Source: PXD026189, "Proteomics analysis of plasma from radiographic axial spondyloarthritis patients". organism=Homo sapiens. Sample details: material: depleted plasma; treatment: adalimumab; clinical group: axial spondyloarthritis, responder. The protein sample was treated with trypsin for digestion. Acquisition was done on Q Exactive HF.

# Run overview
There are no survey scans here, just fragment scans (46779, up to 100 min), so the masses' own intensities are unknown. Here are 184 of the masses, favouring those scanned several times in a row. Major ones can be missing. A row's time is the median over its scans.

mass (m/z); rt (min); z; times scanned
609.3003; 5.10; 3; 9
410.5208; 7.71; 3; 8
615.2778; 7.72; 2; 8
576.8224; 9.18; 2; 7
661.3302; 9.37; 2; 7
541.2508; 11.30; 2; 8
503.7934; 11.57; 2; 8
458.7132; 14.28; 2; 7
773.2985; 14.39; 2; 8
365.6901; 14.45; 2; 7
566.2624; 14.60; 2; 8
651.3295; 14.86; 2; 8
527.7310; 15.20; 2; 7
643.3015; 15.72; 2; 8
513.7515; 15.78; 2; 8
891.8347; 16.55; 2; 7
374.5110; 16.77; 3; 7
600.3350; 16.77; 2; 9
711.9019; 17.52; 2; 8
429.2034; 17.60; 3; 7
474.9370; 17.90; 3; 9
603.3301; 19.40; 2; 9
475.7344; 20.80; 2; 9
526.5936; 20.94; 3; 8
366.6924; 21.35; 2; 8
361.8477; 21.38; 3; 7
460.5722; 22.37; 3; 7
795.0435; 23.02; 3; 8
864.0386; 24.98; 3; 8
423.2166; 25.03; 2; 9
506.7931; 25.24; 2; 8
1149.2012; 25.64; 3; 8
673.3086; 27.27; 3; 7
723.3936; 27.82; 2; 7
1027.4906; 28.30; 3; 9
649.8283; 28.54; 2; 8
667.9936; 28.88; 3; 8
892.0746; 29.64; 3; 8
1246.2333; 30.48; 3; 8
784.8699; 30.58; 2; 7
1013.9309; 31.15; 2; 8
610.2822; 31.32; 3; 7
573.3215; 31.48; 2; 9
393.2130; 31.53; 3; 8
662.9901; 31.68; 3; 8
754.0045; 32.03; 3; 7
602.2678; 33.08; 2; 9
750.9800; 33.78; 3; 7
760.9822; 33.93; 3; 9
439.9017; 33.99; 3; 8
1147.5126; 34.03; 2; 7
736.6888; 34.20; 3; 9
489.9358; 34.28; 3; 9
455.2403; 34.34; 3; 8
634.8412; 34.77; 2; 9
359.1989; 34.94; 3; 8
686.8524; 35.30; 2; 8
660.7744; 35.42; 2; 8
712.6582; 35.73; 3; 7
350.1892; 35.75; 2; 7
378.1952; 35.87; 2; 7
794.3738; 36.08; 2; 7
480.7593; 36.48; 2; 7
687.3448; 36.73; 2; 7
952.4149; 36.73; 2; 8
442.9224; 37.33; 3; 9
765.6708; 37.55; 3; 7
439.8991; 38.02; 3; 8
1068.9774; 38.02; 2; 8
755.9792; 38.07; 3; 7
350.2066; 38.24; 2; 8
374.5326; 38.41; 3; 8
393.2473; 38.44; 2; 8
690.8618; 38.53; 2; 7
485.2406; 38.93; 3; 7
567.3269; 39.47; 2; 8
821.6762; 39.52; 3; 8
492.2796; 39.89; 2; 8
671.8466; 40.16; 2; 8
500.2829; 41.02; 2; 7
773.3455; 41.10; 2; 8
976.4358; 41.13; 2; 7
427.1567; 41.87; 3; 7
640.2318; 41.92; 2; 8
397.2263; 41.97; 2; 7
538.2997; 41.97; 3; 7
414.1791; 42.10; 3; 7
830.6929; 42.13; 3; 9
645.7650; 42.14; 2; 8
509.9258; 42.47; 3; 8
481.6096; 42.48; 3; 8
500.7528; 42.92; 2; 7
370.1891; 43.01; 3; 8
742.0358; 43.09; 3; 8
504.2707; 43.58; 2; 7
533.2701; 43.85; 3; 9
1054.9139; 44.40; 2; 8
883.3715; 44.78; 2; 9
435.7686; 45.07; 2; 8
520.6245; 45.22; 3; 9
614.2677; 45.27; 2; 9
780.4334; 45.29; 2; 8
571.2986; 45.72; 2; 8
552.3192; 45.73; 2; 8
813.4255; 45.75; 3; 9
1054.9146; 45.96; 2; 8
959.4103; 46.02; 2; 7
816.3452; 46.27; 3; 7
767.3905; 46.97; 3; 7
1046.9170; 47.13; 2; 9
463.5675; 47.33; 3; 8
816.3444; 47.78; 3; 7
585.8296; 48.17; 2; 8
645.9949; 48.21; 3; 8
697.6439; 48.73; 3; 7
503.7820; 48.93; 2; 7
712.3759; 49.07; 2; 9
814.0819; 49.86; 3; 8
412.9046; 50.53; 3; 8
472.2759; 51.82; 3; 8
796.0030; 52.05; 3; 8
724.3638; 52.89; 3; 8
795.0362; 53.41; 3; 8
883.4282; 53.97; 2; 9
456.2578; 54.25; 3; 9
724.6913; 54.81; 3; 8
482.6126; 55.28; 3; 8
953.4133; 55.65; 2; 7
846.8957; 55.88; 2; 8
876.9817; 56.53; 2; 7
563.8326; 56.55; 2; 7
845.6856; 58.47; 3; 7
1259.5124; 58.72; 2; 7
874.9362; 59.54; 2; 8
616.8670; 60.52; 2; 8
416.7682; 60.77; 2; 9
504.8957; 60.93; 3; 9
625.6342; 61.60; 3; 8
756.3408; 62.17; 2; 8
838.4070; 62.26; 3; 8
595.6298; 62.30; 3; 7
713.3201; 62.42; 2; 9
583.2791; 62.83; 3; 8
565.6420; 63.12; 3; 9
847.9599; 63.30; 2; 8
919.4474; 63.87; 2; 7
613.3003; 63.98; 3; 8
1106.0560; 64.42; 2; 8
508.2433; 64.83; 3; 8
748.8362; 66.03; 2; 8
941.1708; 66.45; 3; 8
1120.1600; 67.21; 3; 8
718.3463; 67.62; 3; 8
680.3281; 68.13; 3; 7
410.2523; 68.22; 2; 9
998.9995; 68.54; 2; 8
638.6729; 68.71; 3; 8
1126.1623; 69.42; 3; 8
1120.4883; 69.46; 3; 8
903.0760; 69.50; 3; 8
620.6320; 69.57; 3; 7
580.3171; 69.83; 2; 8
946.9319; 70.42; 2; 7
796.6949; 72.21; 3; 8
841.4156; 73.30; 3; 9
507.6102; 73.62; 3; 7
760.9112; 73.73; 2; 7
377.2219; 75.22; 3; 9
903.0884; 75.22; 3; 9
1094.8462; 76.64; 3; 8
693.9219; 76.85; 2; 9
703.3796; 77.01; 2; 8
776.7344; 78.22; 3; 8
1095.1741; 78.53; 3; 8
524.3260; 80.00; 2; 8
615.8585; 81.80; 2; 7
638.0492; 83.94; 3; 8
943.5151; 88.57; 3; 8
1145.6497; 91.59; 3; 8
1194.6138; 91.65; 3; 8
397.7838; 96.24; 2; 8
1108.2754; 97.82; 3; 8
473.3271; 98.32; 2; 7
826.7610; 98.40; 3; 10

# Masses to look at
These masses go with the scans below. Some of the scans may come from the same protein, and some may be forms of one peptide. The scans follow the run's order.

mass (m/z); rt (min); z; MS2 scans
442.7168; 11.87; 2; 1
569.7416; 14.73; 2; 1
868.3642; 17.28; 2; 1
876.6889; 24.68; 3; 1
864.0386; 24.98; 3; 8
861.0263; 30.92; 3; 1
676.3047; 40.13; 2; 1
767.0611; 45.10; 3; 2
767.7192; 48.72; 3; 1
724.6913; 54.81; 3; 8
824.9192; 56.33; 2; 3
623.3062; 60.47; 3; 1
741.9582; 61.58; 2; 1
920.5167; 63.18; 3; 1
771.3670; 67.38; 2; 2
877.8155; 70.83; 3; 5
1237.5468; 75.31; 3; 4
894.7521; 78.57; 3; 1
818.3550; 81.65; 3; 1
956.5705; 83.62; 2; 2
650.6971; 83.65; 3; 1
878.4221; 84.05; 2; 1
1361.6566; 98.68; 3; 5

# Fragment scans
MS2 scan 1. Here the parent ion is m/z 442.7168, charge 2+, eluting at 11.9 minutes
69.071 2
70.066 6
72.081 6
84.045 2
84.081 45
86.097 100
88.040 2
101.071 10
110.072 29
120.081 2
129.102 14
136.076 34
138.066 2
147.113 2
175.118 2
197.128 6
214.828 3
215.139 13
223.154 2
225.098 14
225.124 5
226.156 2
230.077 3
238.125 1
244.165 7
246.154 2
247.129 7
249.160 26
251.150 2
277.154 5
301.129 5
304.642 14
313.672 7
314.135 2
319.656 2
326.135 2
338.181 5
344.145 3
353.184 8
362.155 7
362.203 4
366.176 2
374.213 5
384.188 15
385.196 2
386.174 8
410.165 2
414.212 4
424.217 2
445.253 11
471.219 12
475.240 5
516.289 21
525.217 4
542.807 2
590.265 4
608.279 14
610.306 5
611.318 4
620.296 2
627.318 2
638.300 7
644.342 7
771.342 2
Leading candidate: IYHSHID
Estimated probability: 95%
Annotated peaks: y2 = 247.129, y3 = 384.188, y4 = 471.219, y5 = 608.279, y5++ = 304.642, y6 = 771.342, y6++ = 386.174, b2 = 277.154, b3 = 414.212, b5 = 638.300, b5++ = 319.656, y3-H2O = 366.176, y5-H2O = 590.265, b5-H2O = 620.296, a2 = 249.160, a5 = 610.306, internal-HI-CO = 223.154, internal-HS = 225.098, internal-HI = 251.150, internal-YH = 301.129, internal-SHI = 338.181, internal-HSH-H2O = 344.145, internal-HSH = 362.155, internal-HSHI = 475.240, internal-YHSH = 525.217, Imm-L/I = 86.097, Imm-D = 88.040, Imm-H = 110.072, Imm-Y = 136.076

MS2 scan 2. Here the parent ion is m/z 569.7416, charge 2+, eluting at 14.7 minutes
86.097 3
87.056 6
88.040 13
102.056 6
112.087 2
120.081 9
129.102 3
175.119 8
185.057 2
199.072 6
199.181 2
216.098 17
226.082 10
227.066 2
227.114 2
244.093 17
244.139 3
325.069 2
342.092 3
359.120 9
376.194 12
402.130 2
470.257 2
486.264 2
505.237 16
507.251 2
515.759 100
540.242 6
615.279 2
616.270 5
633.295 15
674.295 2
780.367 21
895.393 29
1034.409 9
Leading candidate: NEDFQESNR
Estimated probability: 99%
Annotated peaks: y1 = 175.119, y3 = 376.194, y4 = 505.237, y5 = 633.295, y6 = 780.367, y7 = 895.393, b2 = 244.093, b3 = 359.120, y5-H2O = 615.279, y5-NH3 = 616.270, b2-H2O = 226.082, b2-NH3 = 227.066, b3-NH3 = 342.092, a1 = 87.056, a2 = 216.098, Imm-D = 88.040, Imm-E = 102.056, Imm-R-NH3 = 112.087, Imm-F = 120.081

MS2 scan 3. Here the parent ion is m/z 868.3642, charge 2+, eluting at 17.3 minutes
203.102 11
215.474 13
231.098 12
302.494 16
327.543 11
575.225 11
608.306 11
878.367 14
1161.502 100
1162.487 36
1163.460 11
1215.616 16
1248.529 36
Leading candidate: TEEQSPGEGDGNC[+57.0215]VTR
Estimated probability: 90%
Annotated peaks: y8 = 878.367, y11 = 1161.502, y12 = 1248.529, b2 = 231.098, b5 = 575.225, a2 = 203.102

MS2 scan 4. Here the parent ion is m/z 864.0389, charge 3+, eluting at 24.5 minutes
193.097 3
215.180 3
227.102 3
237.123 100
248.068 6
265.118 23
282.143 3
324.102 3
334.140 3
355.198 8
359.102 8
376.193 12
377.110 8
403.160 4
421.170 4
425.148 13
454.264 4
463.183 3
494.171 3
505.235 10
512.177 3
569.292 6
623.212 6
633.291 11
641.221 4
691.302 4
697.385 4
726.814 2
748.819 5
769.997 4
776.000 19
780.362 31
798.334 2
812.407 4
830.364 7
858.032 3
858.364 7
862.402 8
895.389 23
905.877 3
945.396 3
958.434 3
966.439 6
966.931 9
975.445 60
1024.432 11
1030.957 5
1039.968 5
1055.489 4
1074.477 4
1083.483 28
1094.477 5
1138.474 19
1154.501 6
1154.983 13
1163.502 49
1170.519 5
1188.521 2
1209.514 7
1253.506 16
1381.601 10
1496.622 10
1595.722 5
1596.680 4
Relative to scan 2, this peptide measures about 1451.63 Da heavier. The peaks in common include that scan's y3, y4, y5, y6 and y7.
Leading candidate: TYC[+57.0215]SEPEKVDKDNEDFQESNR
Estimated probability: 99%
Annotated peaks: y3 = 376.193, y4 = 505.235, y5 = 633.291, y6 = 780.362, y7 = 895.389, y8 = 1024.432, y9 = 1138.474, y10 = 1253.506, y11 = 1381.601, y11++ = 691.302, y12 = 1496.622, y12++ = 748.819, y14++ = 862.402, y16++ = 975.445, y17++ = 1039.968, y18++ = 1083.483, y19++ = 1163.502, y19+++ = 776.000, b2 = 265.118, b3 = 425.148, b4 = 512.177, b5 = 641.221, b9 = 1094.477, b10 = 1209.514, b12++ = 726.814, b15++ = 905.877, y16-H2O++ = 966.439, y16-NH3++ = 966.931, y17-H2O++ = 1030.957, y18-H2O++ = 1074.477, y19-H2O++ = 1154.501, y19-NH3++ = 1154.983, b4-H2O = 494.171, b5-H2O = 623.212, a2 = 237.123, prec-H2O+++ = 858.032, prec-NH3+++ = 858.364, internal-EP = 227.102, internal-C[+57.0215]S = 248.068, internal-YC[+57.0215] = 324.102, internal-PEK = 355.198, internal-C[+57.0215]SE-H2O = 359.102, internal-C[+57.0215]SE = 377.110, internal-PEKV = 454.264, internal-PEKVD = 569.292, internal-PEKVDK = 697.385

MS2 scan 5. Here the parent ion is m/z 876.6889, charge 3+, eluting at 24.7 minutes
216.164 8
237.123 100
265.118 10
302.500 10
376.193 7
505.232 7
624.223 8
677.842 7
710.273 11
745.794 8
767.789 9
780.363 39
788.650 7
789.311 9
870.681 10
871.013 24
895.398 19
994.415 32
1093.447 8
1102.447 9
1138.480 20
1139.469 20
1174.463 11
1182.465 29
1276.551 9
Against scan 4, the neutral mass is about 37.95 Da heavier. Recurring here: that scan's b2, y3, y4, y6, y7 and y9. Shifted by that mass, divided by the ion's charge: that scan's b12++ to 745.794, y11++ to 710.273, y12++ to 767.789, y16++ to 994.415, y18++ to 1102.447.
Leading candidate: TYC[+57.0215]SEPEKVDKDNEDFQESNR with a potassium ion in place of a proton (+37.956 Da); the site is not settled
Estimated probability: 90%
Annotated peaks: y3 = 376.193, y4 = 505.232, y6 = 780.363, y7 = 895.398, y9 = 1138.480, y11++ = 710.273, y12++ = 767.789, y16++ = 994.415, y18++ = 1102.447, y19++ = 1182.465, y19+++ = 788.650, b2 = 265.118, b12++ = 745.794, y18-H2O++ = 1093.447, a2 = 237.123, prec-H2O+++ = 870.681, prec-NH3+++ = 871.013

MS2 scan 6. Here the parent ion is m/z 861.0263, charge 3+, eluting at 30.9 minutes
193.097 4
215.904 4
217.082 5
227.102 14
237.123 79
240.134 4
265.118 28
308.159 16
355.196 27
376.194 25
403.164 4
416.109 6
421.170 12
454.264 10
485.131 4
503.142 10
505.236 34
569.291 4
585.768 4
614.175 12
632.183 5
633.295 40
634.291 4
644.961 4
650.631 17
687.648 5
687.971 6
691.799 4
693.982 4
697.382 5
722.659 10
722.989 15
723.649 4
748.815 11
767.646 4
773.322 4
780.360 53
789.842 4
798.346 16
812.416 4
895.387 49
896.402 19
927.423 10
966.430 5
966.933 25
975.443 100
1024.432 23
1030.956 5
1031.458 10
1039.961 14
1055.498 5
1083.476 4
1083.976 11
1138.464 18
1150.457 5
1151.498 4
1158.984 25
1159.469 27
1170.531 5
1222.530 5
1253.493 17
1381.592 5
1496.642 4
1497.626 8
Against scan 4, this peptide measures about 9.04 Da lighter. The peaks in common include scan 4's y9, y10, y11, y12, y12++, y16++, y17++ and y18++. Moved by the same mass, divided by the ion's charge: that scan's b3 to 416.109, b4 to 503.142, b5 to 632.183, y19++ to 1158.984.
Leading candidate: TYC[+47.9847]SEPEKVDKDNEDFQESNR
Estimated probability: 90%
Annotated peaks: y3 = 376.194, y4 = 505.236, y5 = 633.295, y6 = 780.360, y7 = 895.387, y8 = 1024.432, y9 = 1138.464, y10 = 1253.493, y11 = 1381.592, y12 = 1496.642, y12++ = 748.815, y13++ = 798.346, y16++ = 975.443, y17++ = 1039.961, y18++ = 1083.476, y18+++ = 722.659, y19++ = 1158.984, b2 = 265.118, b3 = 416.109, b4 = 503.142, b5 = 632.183, y13-NH3++ = 789.842, y16-H2O++ = 966.430, y16-NH3++ = 966.933, y17-H2O++ = 1030.956, y17-NH3++ = 1031.458, y19-NH3++ = 1150.457, b4-H2O = 485.131, b5-H2O = 614.175, a2 = 237.123, internal-SE = 217.082, internal-EP = 227.102, internal-PEK = 355.196, internal-PEKV = 454.264, internal-PEKVD = 569.291, internal-PEKVDK = 697.382, y18+++ M+1 = 722.989

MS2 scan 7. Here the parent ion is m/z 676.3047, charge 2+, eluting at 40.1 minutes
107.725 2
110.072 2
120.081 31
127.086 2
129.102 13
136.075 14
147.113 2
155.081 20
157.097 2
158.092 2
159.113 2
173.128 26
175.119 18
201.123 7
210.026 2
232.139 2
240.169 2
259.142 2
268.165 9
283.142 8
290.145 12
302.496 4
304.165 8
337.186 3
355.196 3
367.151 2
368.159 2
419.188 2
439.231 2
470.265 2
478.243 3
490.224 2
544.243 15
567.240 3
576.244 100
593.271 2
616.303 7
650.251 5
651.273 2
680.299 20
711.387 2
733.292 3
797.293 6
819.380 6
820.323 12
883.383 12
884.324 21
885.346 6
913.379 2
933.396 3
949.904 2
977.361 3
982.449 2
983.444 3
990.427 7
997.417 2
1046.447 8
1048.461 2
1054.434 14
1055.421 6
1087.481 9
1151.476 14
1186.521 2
Leading candidate: SLPGLSM[+15.9949]C[+57.0215]AEDR
Estimated probability: 99%
Annotated peaks: y1 = 175.119, y2 = 290.145, y3 = 419.188, y4 = 490.224, y5 = 650.251, y6 = 797.293, y7 = 884.324, y8 = 997.417, y9 = 1054.434, y10 = 1151.476, y10++ = 576.244, b2 = 201.123, b4 = 355.196, y1-NH3 = 158.092, y6-CH4SO = 733.292, y7-CH4SO = 820.323, y9-CH4SO = 990.427, y10-CH4SO = 1087.481, y10-CH4SO++ = 544.243, y10-H2O++ = 567.240, b4-H2O = 337.186, a2 = 173.128, internal-PG-CO = 127.086, internal-PG = 155.081, internal-LPG = 268.165

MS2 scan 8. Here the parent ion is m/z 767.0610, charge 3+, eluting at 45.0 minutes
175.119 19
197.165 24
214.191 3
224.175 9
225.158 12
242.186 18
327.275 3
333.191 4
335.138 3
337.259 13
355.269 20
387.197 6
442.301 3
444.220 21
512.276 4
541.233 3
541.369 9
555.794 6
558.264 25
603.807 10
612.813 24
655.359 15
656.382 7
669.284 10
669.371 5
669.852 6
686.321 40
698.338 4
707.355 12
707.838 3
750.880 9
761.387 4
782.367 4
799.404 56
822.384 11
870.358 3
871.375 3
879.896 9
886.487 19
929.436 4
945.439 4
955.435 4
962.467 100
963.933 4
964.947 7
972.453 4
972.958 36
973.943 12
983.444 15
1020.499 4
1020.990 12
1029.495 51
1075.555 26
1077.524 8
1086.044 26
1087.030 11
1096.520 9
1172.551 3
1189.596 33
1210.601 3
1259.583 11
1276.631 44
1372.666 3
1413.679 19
Leading candidate: KLISVDTEHSNIYLQNGPDR
Estimated probability: 99%
Annotated peaks: y1 = 175.119, y3 = 387.197, y4 = 444.220, y5 = 558.264, y6 = 686.321, y7 = 799.404, y8 = 962.467, y9 = 1075.555, y10 = 1189.596, y11 = 1276.631, y12 = 1413.679, y12++ = 707.355, y14++ = 822.384, y15++ = 879.896, y16++ = 929.436, y17++ = 972.958, y18++ = 1029.495, y19++ = 1086.044, b2 = 242.186, b3 = 355.269, b4 = 442.301, b5 = 541.369, b8 = 886.487, b9++ = 512.276, b10++ = 555.794, b11++ = 612.813, b13++ = 750.880, y5-NH3 = 541.233, y6-NH3 = 669.284, y7-NH3 = 782.367, y8-NH3 = 945.439, y10-NH3 = 1172.551, y11-NH3 = 1259.583, y12-H2O++ = 698.338, y18-H2O++ = 1020.499, y18-NH3++ = 1020.990, y19-NH3++ = 1077.524, b2-H2O = 224.175, b2-NH3 = 225.158, b3-H2O = 337.259, b11-H2O++ = 603.807, a2 = 214.191, a3 = 327.275, prec-NH3+++ = 761.387

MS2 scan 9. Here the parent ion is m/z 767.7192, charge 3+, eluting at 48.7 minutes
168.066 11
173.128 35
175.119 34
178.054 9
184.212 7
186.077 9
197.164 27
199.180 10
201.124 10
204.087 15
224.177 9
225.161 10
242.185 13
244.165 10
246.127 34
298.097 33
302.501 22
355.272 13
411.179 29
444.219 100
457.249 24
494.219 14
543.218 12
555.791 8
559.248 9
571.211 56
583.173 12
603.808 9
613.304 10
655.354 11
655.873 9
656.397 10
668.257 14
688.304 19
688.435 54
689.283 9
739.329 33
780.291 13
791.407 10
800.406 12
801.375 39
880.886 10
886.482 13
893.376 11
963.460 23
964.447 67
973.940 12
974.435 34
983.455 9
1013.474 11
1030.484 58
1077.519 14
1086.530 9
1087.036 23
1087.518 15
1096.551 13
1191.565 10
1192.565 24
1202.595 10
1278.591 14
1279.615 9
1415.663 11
Compared with scan 8, this peptide measures about 1.97 Da heavier. Recurring here: scan 8's b2, b3, b8, b10++, y1 and y4. Moved by the same mass: that scan's y7 to 801.375, y8 to 964.447, y9 to 1077.519, y10 to 1191.565, y11 to 1278.591.
Leading candidate: KLISVDTEHSNIYLQ[+0.9840]N[+0.9840]GPDR
Estimated probability: 98%
Annotated peaks: y1 = 175.119, y4 = 444.219, y5 = 559.248, y7 = 801.375, y8 = 964.447, y9 = 1077.519, y10 = 1191.565, y11 = 1278.591, y12 = 1415.663, y15++ = 880.886, y17++ = 973.940, y18++ = 1030.484, y19++ = 1087.036, b2 = 242.185, b3 = 355.272, b6 = 656.397, b8 = 886.482, b10++ = 555.791, b2-H2O = 224.177, b2-NH3 = 225.161, b11-H2O++ = 603.808

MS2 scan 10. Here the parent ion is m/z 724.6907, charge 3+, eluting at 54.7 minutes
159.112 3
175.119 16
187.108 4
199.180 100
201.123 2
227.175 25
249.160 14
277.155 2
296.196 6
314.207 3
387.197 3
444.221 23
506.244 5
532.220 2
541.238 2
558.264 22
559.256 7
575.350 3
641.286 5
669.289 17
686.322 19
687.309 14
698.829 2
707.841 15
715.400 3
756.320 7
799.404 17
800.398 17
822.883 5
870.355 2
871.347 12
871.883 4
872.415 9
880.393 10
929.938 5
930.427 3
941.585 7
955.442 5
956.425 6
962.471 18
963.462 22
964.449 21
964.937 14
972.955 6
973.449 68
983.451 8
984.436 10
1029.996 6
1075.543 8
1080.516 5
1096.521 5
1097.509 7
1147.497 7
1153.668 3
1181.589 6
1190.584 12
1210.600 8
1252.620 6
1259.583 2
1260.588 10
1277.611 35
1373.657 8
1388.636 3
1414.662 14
Compared with scan 8, the neutral mass is about 127.11 Da lighter. Shared peaks include scan 8's y1, y3, y4, y5, y6, y7, y8 and y9.
Leading candidate: LISVDTEHSN[+0.9840]IYLQNGPDR
Estimated probability: 98%
Annotated peaks: y1 = 175.119, y3 = 387.197, y4 = 444.221, y5 = 558.264, y6 = 686.322, y7 = 799.404, y8 = 962.471, y9 = 1075.543, y10 = 1190.584, y11 = 1277.611, y12 = 1414.662, y12++ = 707.841, y14++ = 822.883, y15++ = 880.393, y16++ = 929.938, y17++ = 973.449, y18++ = 1029.996, b2 = 227.175, b3 = 314.207, b10 = 1097.509, b11 = 1210.600, b12 = 1373.657, y5-NH3 = 541.238, y6-NH3 = 669.289, y11-NH3 = 1260.588, y12-H2O++ = 698.829, y15-NH3++ = 871.883, y17-H2O++ = 964.449, y17-NH3++ = 964.937, b3-H2O = 296.196, a2 = 199.180, internal-SV-CO = 159.112, internal-SV = 187.108, internal-IS = 201.123, internal-IY-CO = 249.160, internal-IY = 277.155

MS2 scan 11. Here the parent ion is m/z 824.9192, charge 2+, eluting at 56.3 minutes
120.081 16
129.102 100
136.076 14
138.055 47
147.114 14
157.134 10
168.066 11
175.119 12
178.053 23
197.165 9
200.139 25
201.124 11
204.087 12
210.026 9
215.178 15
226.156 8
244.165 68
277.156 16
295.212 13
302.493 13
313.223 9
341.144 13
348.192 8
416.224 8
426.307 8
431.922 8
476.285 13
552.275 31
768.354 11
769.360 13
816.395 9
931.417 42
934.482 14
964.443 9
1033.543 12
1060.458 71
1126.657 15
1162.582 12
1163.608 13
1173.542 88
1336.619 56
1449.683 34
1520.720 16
Leading candidate: KALYLQ[+0.9840]YTDETFR
Estimated probability: 99%
Annotated peaks: y1 = 175.119, y4 = 552.275, y6 = 768.354, y7 = 931.417, y8 = 1060.458, y9 = 1173.542, y10 = 1336.619, y11 = 1449.683, y12 = 1520.720, b2 = 200.139, b3 = 313.223, b4 = 476.285, b3-H2O = 295.212, prec-NH3++ = 816.395, internal-LY = 277.156, internal-ALY = 348.192, Imm-F = 120.081, Imm-Y = 136.076

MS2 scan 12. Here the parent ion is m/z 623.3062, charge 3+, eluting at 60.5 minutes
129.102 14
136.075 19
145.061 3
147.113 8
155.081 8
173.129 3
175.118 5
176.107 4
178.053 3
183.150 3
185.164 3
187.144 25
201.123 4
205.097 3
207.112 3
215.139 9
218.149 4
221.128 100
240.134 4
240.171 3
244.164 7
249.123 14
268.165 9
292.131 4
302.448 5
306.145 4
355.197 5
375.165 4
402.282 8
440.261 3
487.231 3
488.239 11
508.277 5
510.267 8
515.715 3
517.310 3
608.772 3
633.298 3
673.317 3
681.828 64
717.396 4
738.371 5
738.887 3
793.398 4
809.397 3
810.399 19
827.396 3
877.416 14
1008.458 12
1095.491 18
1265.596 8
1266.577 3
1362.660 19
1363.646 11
Leading candidate: TFGSLPGLSMC[+57.0215]AEDRVK
Estimated probability: 99%
Annotated peaks: y1 = 147.113, y3 = 402.282, y4 = 517.310, y7 = 877.416, y8 = 1008.458, y9 = 1095.491, y11 = 1265.596, y11++ = 633.298, y12 = 1362.660, y12++ = 681.828, y13++ = 738.371, y15++ = 810.399, b2 = 249.123, b3 = 306.145, y1-H2O = 129.102, y12-NH3++ = 673.317, b4-H2O = 375.165, a2 = 221.128, internal-GS = 145.061, internal-PG = 155.081, internal-SL-CO = 173.129, internal-SL = 201.123, internal-FG = 205.097, internal-LPG = 268.165, internal-FGS = 292.131, internal-GSLP = 355.197

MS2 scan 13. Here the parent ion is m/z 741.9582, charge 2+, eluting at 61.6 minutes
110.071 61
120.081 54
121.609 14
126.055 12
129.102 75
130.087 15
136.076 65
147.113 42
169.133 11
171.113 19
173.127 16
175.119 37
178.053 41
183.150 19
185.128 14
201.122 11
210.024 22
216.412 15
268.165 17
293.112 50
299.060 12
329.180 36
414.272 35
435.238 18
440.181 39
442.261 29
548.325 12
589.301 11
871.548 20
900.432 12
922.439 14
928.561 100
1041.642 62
Leading candidate: IASGLIGPLIIC[+57.0215]KK
Estimated probability: 99%
Annotated peaks: y1 = 147.113, y3 = 435.238, y4 = 548.325, y7 = 871.548, y8 = 928.561, y9 = 1041.642, b2 = 185.128, b4 = 329.180, b5 = 442.261, y1-H2O = 129.102, y1-NH3 = 130.087, a5 = 414.272, internal-IGP = 268.165

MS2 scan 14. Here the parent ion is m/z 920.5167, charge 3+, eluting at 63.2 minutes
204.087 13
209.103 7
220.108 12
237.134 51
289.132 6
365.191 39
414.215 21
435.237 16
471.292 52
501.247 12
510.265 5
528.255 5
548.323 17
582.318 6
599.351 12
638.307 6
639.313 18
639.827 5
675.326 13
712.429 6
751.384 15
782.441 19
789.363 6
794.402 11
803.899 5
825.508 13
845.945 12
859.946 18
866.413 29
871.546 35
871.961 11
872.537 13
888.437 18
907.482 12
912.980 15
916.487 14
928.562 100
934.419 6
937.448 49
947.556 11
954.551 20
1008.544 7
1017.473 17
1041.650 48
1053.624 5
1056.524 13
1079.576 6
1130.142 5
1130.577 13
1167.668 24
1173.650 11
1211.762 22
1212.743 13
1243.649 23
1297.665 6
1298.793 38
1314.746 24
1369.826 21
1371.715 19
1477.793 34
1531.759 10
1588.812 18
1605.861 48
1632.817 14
Relative to scan 13, this peptide measures about 1276.63 Da heavier. The peaks in common include that scan's y3, y4, y7, y8 and y9.
Leading candidate: IYHSHIDAPKDIASGLIGPLIIC[+57.0215]KK
Estimated probability: 99%
Annotated peaks: y3 = 435.237, y4 = 548.323, y7 = 871.546, y8 = 928.562, y9 = 1041.650, y11 = 1211.762, y12 = 1298.793, y13 = 1369.826, y18++ = 947.556, y21++ = 1130.142, y22++ = 1173.650, b3 = 414.215, b4 = 501.247, b5 = 638.307, b6 = 751.384, b7 = 866.413, b8 = 937.448, b11++ = 639.313, b16++ = 859.946, b17++ = 916.487, y24-H2O++ = 1314.746, b14-NH3 = 1531.759, b15-H2O++ = 794.402, b17-H2O++ = 907.482, internal-C[+57.0215]K = 289.132

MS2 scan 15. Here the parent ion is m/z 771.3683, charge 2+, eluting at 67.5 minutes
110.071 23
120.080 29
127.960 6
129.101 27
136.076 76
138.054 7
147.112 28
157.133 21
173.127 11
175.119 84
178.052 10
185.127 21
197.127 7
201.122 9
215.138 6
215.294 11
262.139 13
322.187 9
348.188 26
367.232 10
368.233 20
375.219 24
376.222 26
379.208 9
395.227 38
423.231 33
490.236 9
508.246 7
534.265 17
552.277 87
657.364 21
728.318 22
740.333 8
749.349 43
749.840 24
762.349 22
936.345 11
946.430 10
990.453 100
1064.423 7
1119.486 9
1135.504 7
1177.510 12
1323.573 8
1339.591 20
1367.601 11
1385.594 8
Leading candidate: ALYLQYTDETFR with a sodium ion in place of a proton (+21.982 Da); the site is not settled
Estimated probability: 90%
Annotated peaks: y1 = 175.119, y2 = 322.187, y3 = 423.231, y4 = 552.277, b2 = 185.127, b3 = 348.188, b8 = 990.453, b9 = 1119.486, b11 = 1367.601, y4-H2O = 534.265, y8-NH3 = 1064.423, y9-NH3 = 1177.510, y10-H2O = 1339.591, a2 = 157.133, prec-H2O++ = 762.349, Imm-F = 120.080, Imm-Y = 136.076

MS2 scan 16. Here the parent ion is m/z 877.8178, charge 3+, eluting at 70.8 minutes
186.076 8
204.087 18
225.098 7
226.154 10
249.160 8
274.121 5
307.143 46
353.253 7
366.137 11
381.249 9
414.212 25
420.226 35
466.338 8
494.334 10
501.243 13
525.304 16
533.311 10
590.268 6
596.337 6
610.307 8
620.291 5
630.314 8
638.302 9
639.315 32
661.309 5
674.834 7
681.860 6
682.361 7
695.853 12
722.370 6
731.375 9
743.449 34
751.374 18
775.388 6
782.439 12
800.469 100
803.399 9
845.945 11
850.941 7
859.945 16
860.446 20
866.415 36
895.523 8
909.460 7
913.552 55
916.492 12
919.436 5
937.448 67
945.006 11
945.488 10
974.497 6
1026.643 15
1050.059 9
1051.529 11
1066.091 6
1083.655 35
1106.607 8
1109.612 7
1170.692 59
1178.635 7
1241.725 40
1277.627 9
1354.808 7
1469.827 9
Compared with scan 14, this peptide measures about 128.10 Da lighter. Shared peaks include that scan's b3, b4, b5, b7, b8, b11++, b16++ and b17++. Moved by the same mass: scan 14's y3 to 307.143 (y2 here), y4 to 420.226 (y3 here), y7 to 743.449 (y6 here), y8 to 800.469 (y7 here), y9 to 913.552 (y8 here).
Leading candidate: IYHSHIDAPKDIASGLIGPLIIC[+57.0215]K
Estimated probability: 99%
Annotated peaks: y2 = 307.143, y3 = 420.226, y4 = 533.311, y6 = 743.449, y7 = 800.469, y8 = 913.552, y9 = 1026.643, y10 = 1083.655, y11 = 1170.692, y12 = 1241.725, y13 = 1354.808, y14 = 1469.827, y20++ = 1066.091, y21++ = 1109.612, b3 = 414.212, b4 = 501.243, b5 = 638.302, b7 = 866.415, b8 = 937.448, b11 = 1277.627, b11++ = 639.315, b12++ = 695.853, b13++ = 731.375, b15++ = 803.399, b16++ = 859.945, b17++ = 916.492, b18++ = 945.006, b20++ = 1050.059, b21++ = 1106.607, b5-H2O = 620.291, b8-H2O = 919.436, b11-H2O++ = 630.314, b13-H2O++ = 722.370, b16-H2O++ = 850.941, a2 = 249.160, a5 = 610.307, a8 = 909.460, internal-HS = 225.098, internal-PK = 226.154, internal-IC[+57.0215] = 274.121, internal-LIGP = 381.249, internal-PKDIA = 525.304, b16++ M+1 = 860.446

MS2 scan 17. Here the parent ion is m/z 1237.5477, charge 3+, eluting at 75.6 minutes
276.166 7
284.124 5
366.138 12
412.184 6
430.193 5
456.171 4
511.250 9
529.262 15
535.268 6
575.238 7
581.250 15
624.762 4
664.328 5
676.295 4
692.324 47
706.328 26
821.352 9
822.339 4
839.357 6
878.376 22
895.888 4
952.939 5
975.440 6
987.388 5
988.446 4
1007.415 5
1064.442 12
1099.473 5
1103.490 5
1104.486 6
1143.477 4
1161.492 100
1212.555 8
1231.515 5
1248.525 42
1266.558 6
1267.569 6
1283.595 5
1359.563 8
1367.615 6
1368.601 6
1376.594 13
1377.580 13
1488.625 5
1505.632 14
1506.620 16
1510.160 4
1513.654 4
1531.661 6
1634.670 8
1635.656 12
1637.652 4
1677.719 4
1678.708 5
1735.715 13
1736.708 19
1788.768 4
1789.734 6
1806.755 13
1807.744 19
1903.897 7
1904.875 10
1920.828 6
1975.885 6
Leading candidate: ADDKVYPGEQYTYM[+15.9949]LLATEEQSPGEGDGNC[+57.0215]VTR at M+1
Estimated probability: 40%
Also possible: ADDKVYPGEQ[+0.9840]YTYM[+15.9949]LLATEEQSPGEGDGNC[+57.0215]VTR [10%]
Annotated peaks (first sequence): y2 = 276.166, y4 = 535.268, y6 = 706.328, y7 = 821.352, y8 = 878.376, y9 = 1007.415, y10 = 1064.442, y11 = 1161.492, y11++ = 581.250, y12 = 1248.525, y12++ = 624.762, y13 = 1376.594, y14 = 1505.632, y15 = 1634.670, y16 = 1735.715, y17 = 1806.755, b4 = 430.193, b5 = 529.262, b6 = 692.324, b9 = 975.440, b10 = 1103.490, b11 = 1266.558, b12 = 1367.615, b14 = 1677.719, b14++ = 839.357, y11-H2O = 1143.477, y13-NH3 = 1359.563, y17-NH3 = 1789.734, b4-H2O = 412.184, b5-H2O = 511.250, b13-NH3 = 1513.654, a6 = 664.328, internal-PGE = 284.124, internal-PGEGD = 456.171, internal-PGEQYT = 676.295, b10 M+1 = 1104.486, b11 M+1 = 1267.569, b14 M+1 = 1678.708, y16 M+1 = 1736.708, y17 M+1 = 1807.744

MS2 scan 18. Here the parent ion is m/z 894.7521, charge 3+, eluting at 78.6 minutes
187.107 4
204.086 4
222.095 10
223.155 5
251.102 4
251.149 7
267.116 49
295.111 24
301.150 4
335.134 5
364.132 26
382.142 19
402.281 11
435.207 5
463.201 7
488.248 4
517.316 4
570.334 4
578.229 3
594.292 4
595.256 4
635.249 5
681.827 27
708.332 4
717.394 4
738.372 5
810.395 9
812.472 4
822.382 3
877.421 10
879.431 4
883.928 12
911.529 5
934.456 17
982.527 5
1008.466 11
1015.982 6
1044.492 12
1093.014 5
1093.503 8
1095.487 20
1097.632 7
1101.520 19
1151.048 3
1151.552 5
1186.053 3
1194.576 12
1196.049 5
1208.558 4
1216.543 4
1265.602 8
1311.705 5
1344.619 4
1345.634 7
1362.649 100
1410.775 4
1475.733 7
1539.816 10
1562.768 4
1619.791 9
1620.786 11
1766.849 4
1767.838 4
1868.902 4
Compared with scan 12, the neutral mass is about 814.34 Da heavier. Shared peaks include that scan's y7, y8, y9, y11, y12, y12++, y13++ and y15++.
Leading candidate: MYSVNGYTFGSLPGLSMC[+57.0215]AEDRVK
Estimated probability: 99%
Annotated peaks: y3 = 402.281, y4 = 517.316, y6 = 717.394, y7 = 877.421, y8 = 1008.466, y9 = 1095.487, y10 = 1208.558, y11 = 1265.602, y12 = 1362.649, y12++ = 681.827, y13 = 1475.733, y13++ = 738.372, y14 = 1562.768, y15 = 1619.791, y15++ = 810.395, y16 = 1766.849, y16++ = 883.928, y17++ = 934.456, y18++ = 1015.982, y19++ = 1044.492, y20++ = 1101.520, y21++ = 1151.048, y22++ = 1194.576, b2 = 295.111, b3 = 382.142, b5 = 595.256, y12-H2O = 1344.619, y12-NH3 = 1345.634, y20-NH3++ = 1093.014, y22-NH3++ = 1186.053, b3-H2O = 364.132, b4-H2O = 463.201, b5-NH3 = 578.229, b6-NH3 = 635.249, a2 = 267.116, internal-SV = 187.107, internal-YS = 251.102, internal-SVN = 301.150, internal-NGY = 335.134, y21++ M+1 = 1151.552, y15 M+1 = 1620.786, y16 M+1 = 1767.838

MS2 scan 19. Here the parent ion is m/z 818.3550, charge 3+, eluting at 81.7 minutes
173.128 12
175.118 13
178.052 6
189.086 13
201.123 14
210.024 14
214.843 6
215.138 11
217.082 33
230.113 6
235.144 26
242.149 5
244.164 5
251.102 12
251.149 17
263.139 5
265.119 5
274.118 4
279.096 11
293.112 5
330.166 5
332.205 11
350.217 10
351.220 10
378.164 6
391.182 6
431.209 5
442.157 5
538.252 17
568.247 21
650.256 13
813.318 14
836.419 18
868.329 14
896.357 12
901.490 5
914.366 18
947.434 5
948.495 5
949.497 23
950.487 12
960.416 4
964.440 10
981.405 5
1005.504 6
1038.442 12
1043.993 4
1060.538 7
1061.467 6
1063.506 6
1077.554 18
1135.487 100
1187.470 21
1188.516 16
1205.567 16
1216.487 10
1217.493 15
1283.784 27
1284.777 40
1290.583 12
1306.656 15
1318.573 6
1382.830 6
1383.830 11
Leading candidate: M[+15.9949]YS[-18.0106]VNGYTFGSLPGLSMC[+57.0215]AEDR
Estimated probability: 30%
Also possible: M[+15.9949]YSVNGYT[-18.0106]FGSLPGLSMC[+57.0215]AEDR [5%]
Annotated peaks (first sequence): y1 = 175.118, y7 = 868.329, y8 = 981.405, y9 = 1038.442, y10 = 1135.487, y10++ = 568.247, b6 = 650.256, b7 = 813.318, b8 = 914.366, b12 = 1318.573, b8-H2O = 896.357, b11-H2O = 1187.470, a12 = 1290.583

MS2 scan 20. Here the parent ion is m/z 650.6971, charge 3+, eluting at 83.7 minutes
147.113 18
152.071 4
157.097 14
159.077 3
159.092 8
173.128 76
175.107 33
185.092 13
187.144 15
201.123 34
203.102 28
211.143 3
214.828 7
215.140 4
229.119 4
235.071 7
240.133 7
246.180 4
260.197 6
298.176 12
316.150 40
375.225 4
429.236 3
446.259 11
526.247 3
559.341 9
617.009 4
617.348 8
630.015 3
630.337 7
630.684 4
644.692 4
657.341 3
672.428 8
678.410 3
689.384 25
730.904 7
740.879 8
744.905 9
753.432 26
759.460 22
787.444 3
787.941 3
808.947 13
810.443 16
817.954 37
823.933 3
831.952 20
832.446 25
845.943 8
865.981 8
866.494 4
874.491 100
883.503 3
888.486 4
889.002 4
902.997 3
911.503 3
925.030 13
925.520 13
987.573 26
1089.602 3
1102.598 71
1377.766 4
Leading candidate: none found

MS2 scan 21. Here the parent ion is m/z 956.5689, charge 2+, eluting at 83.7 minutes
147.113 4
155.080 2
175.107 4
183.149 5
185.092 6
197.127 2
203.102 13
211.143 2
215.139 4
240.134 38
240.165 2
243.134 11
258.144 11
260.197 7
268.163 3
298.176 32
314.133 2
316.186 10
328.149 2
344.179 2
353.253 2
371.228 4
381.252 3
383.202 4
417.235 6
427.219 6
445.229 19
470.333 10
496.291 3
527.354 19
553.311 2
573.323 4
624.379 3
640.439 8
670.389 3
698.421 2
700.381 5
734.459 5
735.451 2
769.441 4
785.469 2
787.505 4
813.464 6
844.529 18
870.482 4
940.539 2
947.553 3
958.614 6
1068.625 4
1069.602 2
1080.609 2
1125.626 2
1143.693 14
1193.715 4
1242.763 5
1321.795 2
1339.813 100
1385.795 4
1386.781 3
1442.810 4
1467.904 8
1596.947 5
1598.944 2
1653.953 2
Leading candidate: TTIEKPVWLGFLGPIIK
Estimated probability: 99%
Annotated peaks: y1 = 147.113, y2 = 260.197, y4 = 470.333, y5 = 527.354, y6 = 640.439, y7 = 787.505, y8 = 844.529, y10 = 1143.693, y11 = 1242.763, y12 = 1339.813, y13 = 1467.904, y13++ = 734.459, y14 = 1596.947, b2 = 203.102, b3 = 316.186, b4 = 445.229, b5 = 573.323, b7 = 769.441, b10 = 1125.626, b13 = 1442.810, b2-H2O = 185.092, b3-H2O = 298.176, b4-H2O = 427.219, a2 = 175.107, a4 = 417.235, internal-GP = 155.080, internal-PI-CO = 183.149, internal-PV = 197.127, internal-PI = 211.143, internal-TI = 215.139, internal-EK-H2O = 240.134, internal-IE = 243.134, internal-EK = 258.144, internal-LGP = 268.163, internal-TIE = 344.179, internal-IEK = 371.228, internal-LGPI = 381.252, internal-PVWL = 496.291, internal-PVWLG = 553.311, internal-PVWLGF = 700.381

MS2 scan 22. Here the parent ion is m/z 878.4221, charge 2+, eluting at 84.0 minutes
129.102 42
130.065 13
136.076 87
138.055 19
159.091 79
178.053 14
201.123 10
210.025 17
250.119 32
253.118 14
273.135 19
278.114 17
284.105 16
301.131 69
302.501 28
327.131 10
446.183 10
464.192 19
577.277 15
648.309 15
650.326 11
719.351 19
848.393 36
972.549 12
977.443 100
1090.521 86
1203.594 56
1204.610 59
Leading candidate: HYYIAAEEIIWNYA
Estimated probability: 99%
Annotated peaks: y2 = 253.118, b2 = 301.131, b3 = 464.192, b4 = 577.277, b5 = 648.309, b6 = 719.351, b7 = 848.393, b8 = 977.443, b9 = 1090.521, b10 = 1203.594, b3-H2O = 446.183, a2 = 273.135, internal-NY-CO = 250.119, internal-NY = 278.114, Imm-Y = 136.076, Imm-W = 159.091

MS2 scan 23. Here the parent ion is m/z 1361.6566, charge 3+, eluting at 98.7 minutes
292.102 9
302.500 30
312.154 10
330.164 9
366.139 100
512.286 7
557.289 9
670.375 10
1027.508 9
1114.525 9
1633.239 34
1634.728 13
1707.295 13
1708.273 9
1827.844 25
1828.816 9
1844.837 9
Leading candidate: IDTINLFPATLFDAYM[+15.9949]VAQNPGEWMLSC[+57.0215]QNLN[+0.9840]HLK at M+1
Estimated probability: 60%
Annotated peaks: y4 = 512.286, y8 = 1027.508, y9 = 1114.525, y15 = 1827.844, y28++ = 1633.239, b3 = 330.164, b5 = 557.289, b6 = 670.375, b3-H2O = 312.154

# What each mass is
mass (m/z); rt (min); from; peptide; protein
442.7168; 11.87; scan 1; IYHSHID; CP
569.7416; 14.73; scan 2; NEDFQESNR; CP
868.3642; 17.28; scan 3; TEEQSPGEGDGNC[+57.0215]VTR; CP
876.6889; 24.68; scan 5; TYC[+57.0215]SEPEKVDKDNEDFQESNR, carrying a potassium ion in place of a proton (+37.956 Da) at an undetermined site; CP
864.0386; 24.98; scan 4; TYC[+57.0215]SEPEKVDKDNEDFQESNR; CP
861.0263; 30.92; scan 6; TYC[+47.9847]SEPEKVDKDNEDFQESNR; CP
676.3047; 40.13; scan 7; SLPGLSM[+15.9949]C[+57.0215]AEDR; CP
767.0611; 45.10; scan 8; KLISVDTEHSNIYLQNGPDR; CP
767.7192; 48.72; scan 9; KLISVDTEHSNIYLQ[+0.9840]N[+0.9840]GPDR; CP
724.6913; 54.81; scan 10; LISVDTEHSN[+0.9840]IYLQNGPDR; CP
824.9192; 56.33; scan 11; KALYLQ[+0.9840]YTDETFR; CP
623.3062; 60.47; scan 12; TFGSLPGLSMC[+57.0215]AEDRVK; CP
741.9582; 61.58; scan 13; IASGLIGPLIIC[+57.0215]KK; CP
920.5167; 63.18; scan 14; IYHSHIDAPKDIASGLIGPLIIC[+57.0215]KK; CP
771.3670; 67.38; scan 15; ALYLQYTDETFR, carrying a sodium ion in place of a proton (+21.982 Da) at an undetermined site; CP
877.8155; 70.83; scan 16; IYHSHIDAPKDIASGLIGPLIIC[+57.0215]K; CP
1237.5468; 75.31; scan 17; ADDKVYPGEQYTYM[+15.9949]LLATEEQSPGEGDGNC[+57.0215]VTR at M+1 (only a guess); CP, if the peptide is right
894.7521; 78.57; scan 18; MYSVNGYTFGSLPGLSMC[+57.0215]AEDRVK; CP
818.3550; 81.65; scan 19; M[+15.9949]YS[-18.0106]VNGYTFGSLPGLSMC[+57.0215]AEDR (only a guess); CP, if the peptide is right
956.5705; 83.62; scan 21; TTIEKPVWLGFLGPIIK; CP
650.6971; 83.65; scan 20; unknown; -
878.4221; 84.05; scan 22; HYYIAAEEIIWNYA; CP
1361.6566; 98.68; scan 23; IDTINLFPATLFDAYM[+15.9949]VAQNPGEWMLSC[+57.0215]QNLN[+0.9840]HLK at M+1 (uncertain); CP, if the peptide is right

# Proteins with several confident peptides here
- Scans 1, 2, 3, 4, 5, 6, 7, 8, 9, 10, 11, 12, 13, 14, 15, 16, 18, 21 and 22: 16 peptides of Ceruloplasmin (CP, P00450). These scans cover residues 43-62, 69-98, 162-202, 238-282 and 373-386 of its 1065 residues. Scans 17, 19 and 23 may belong here too.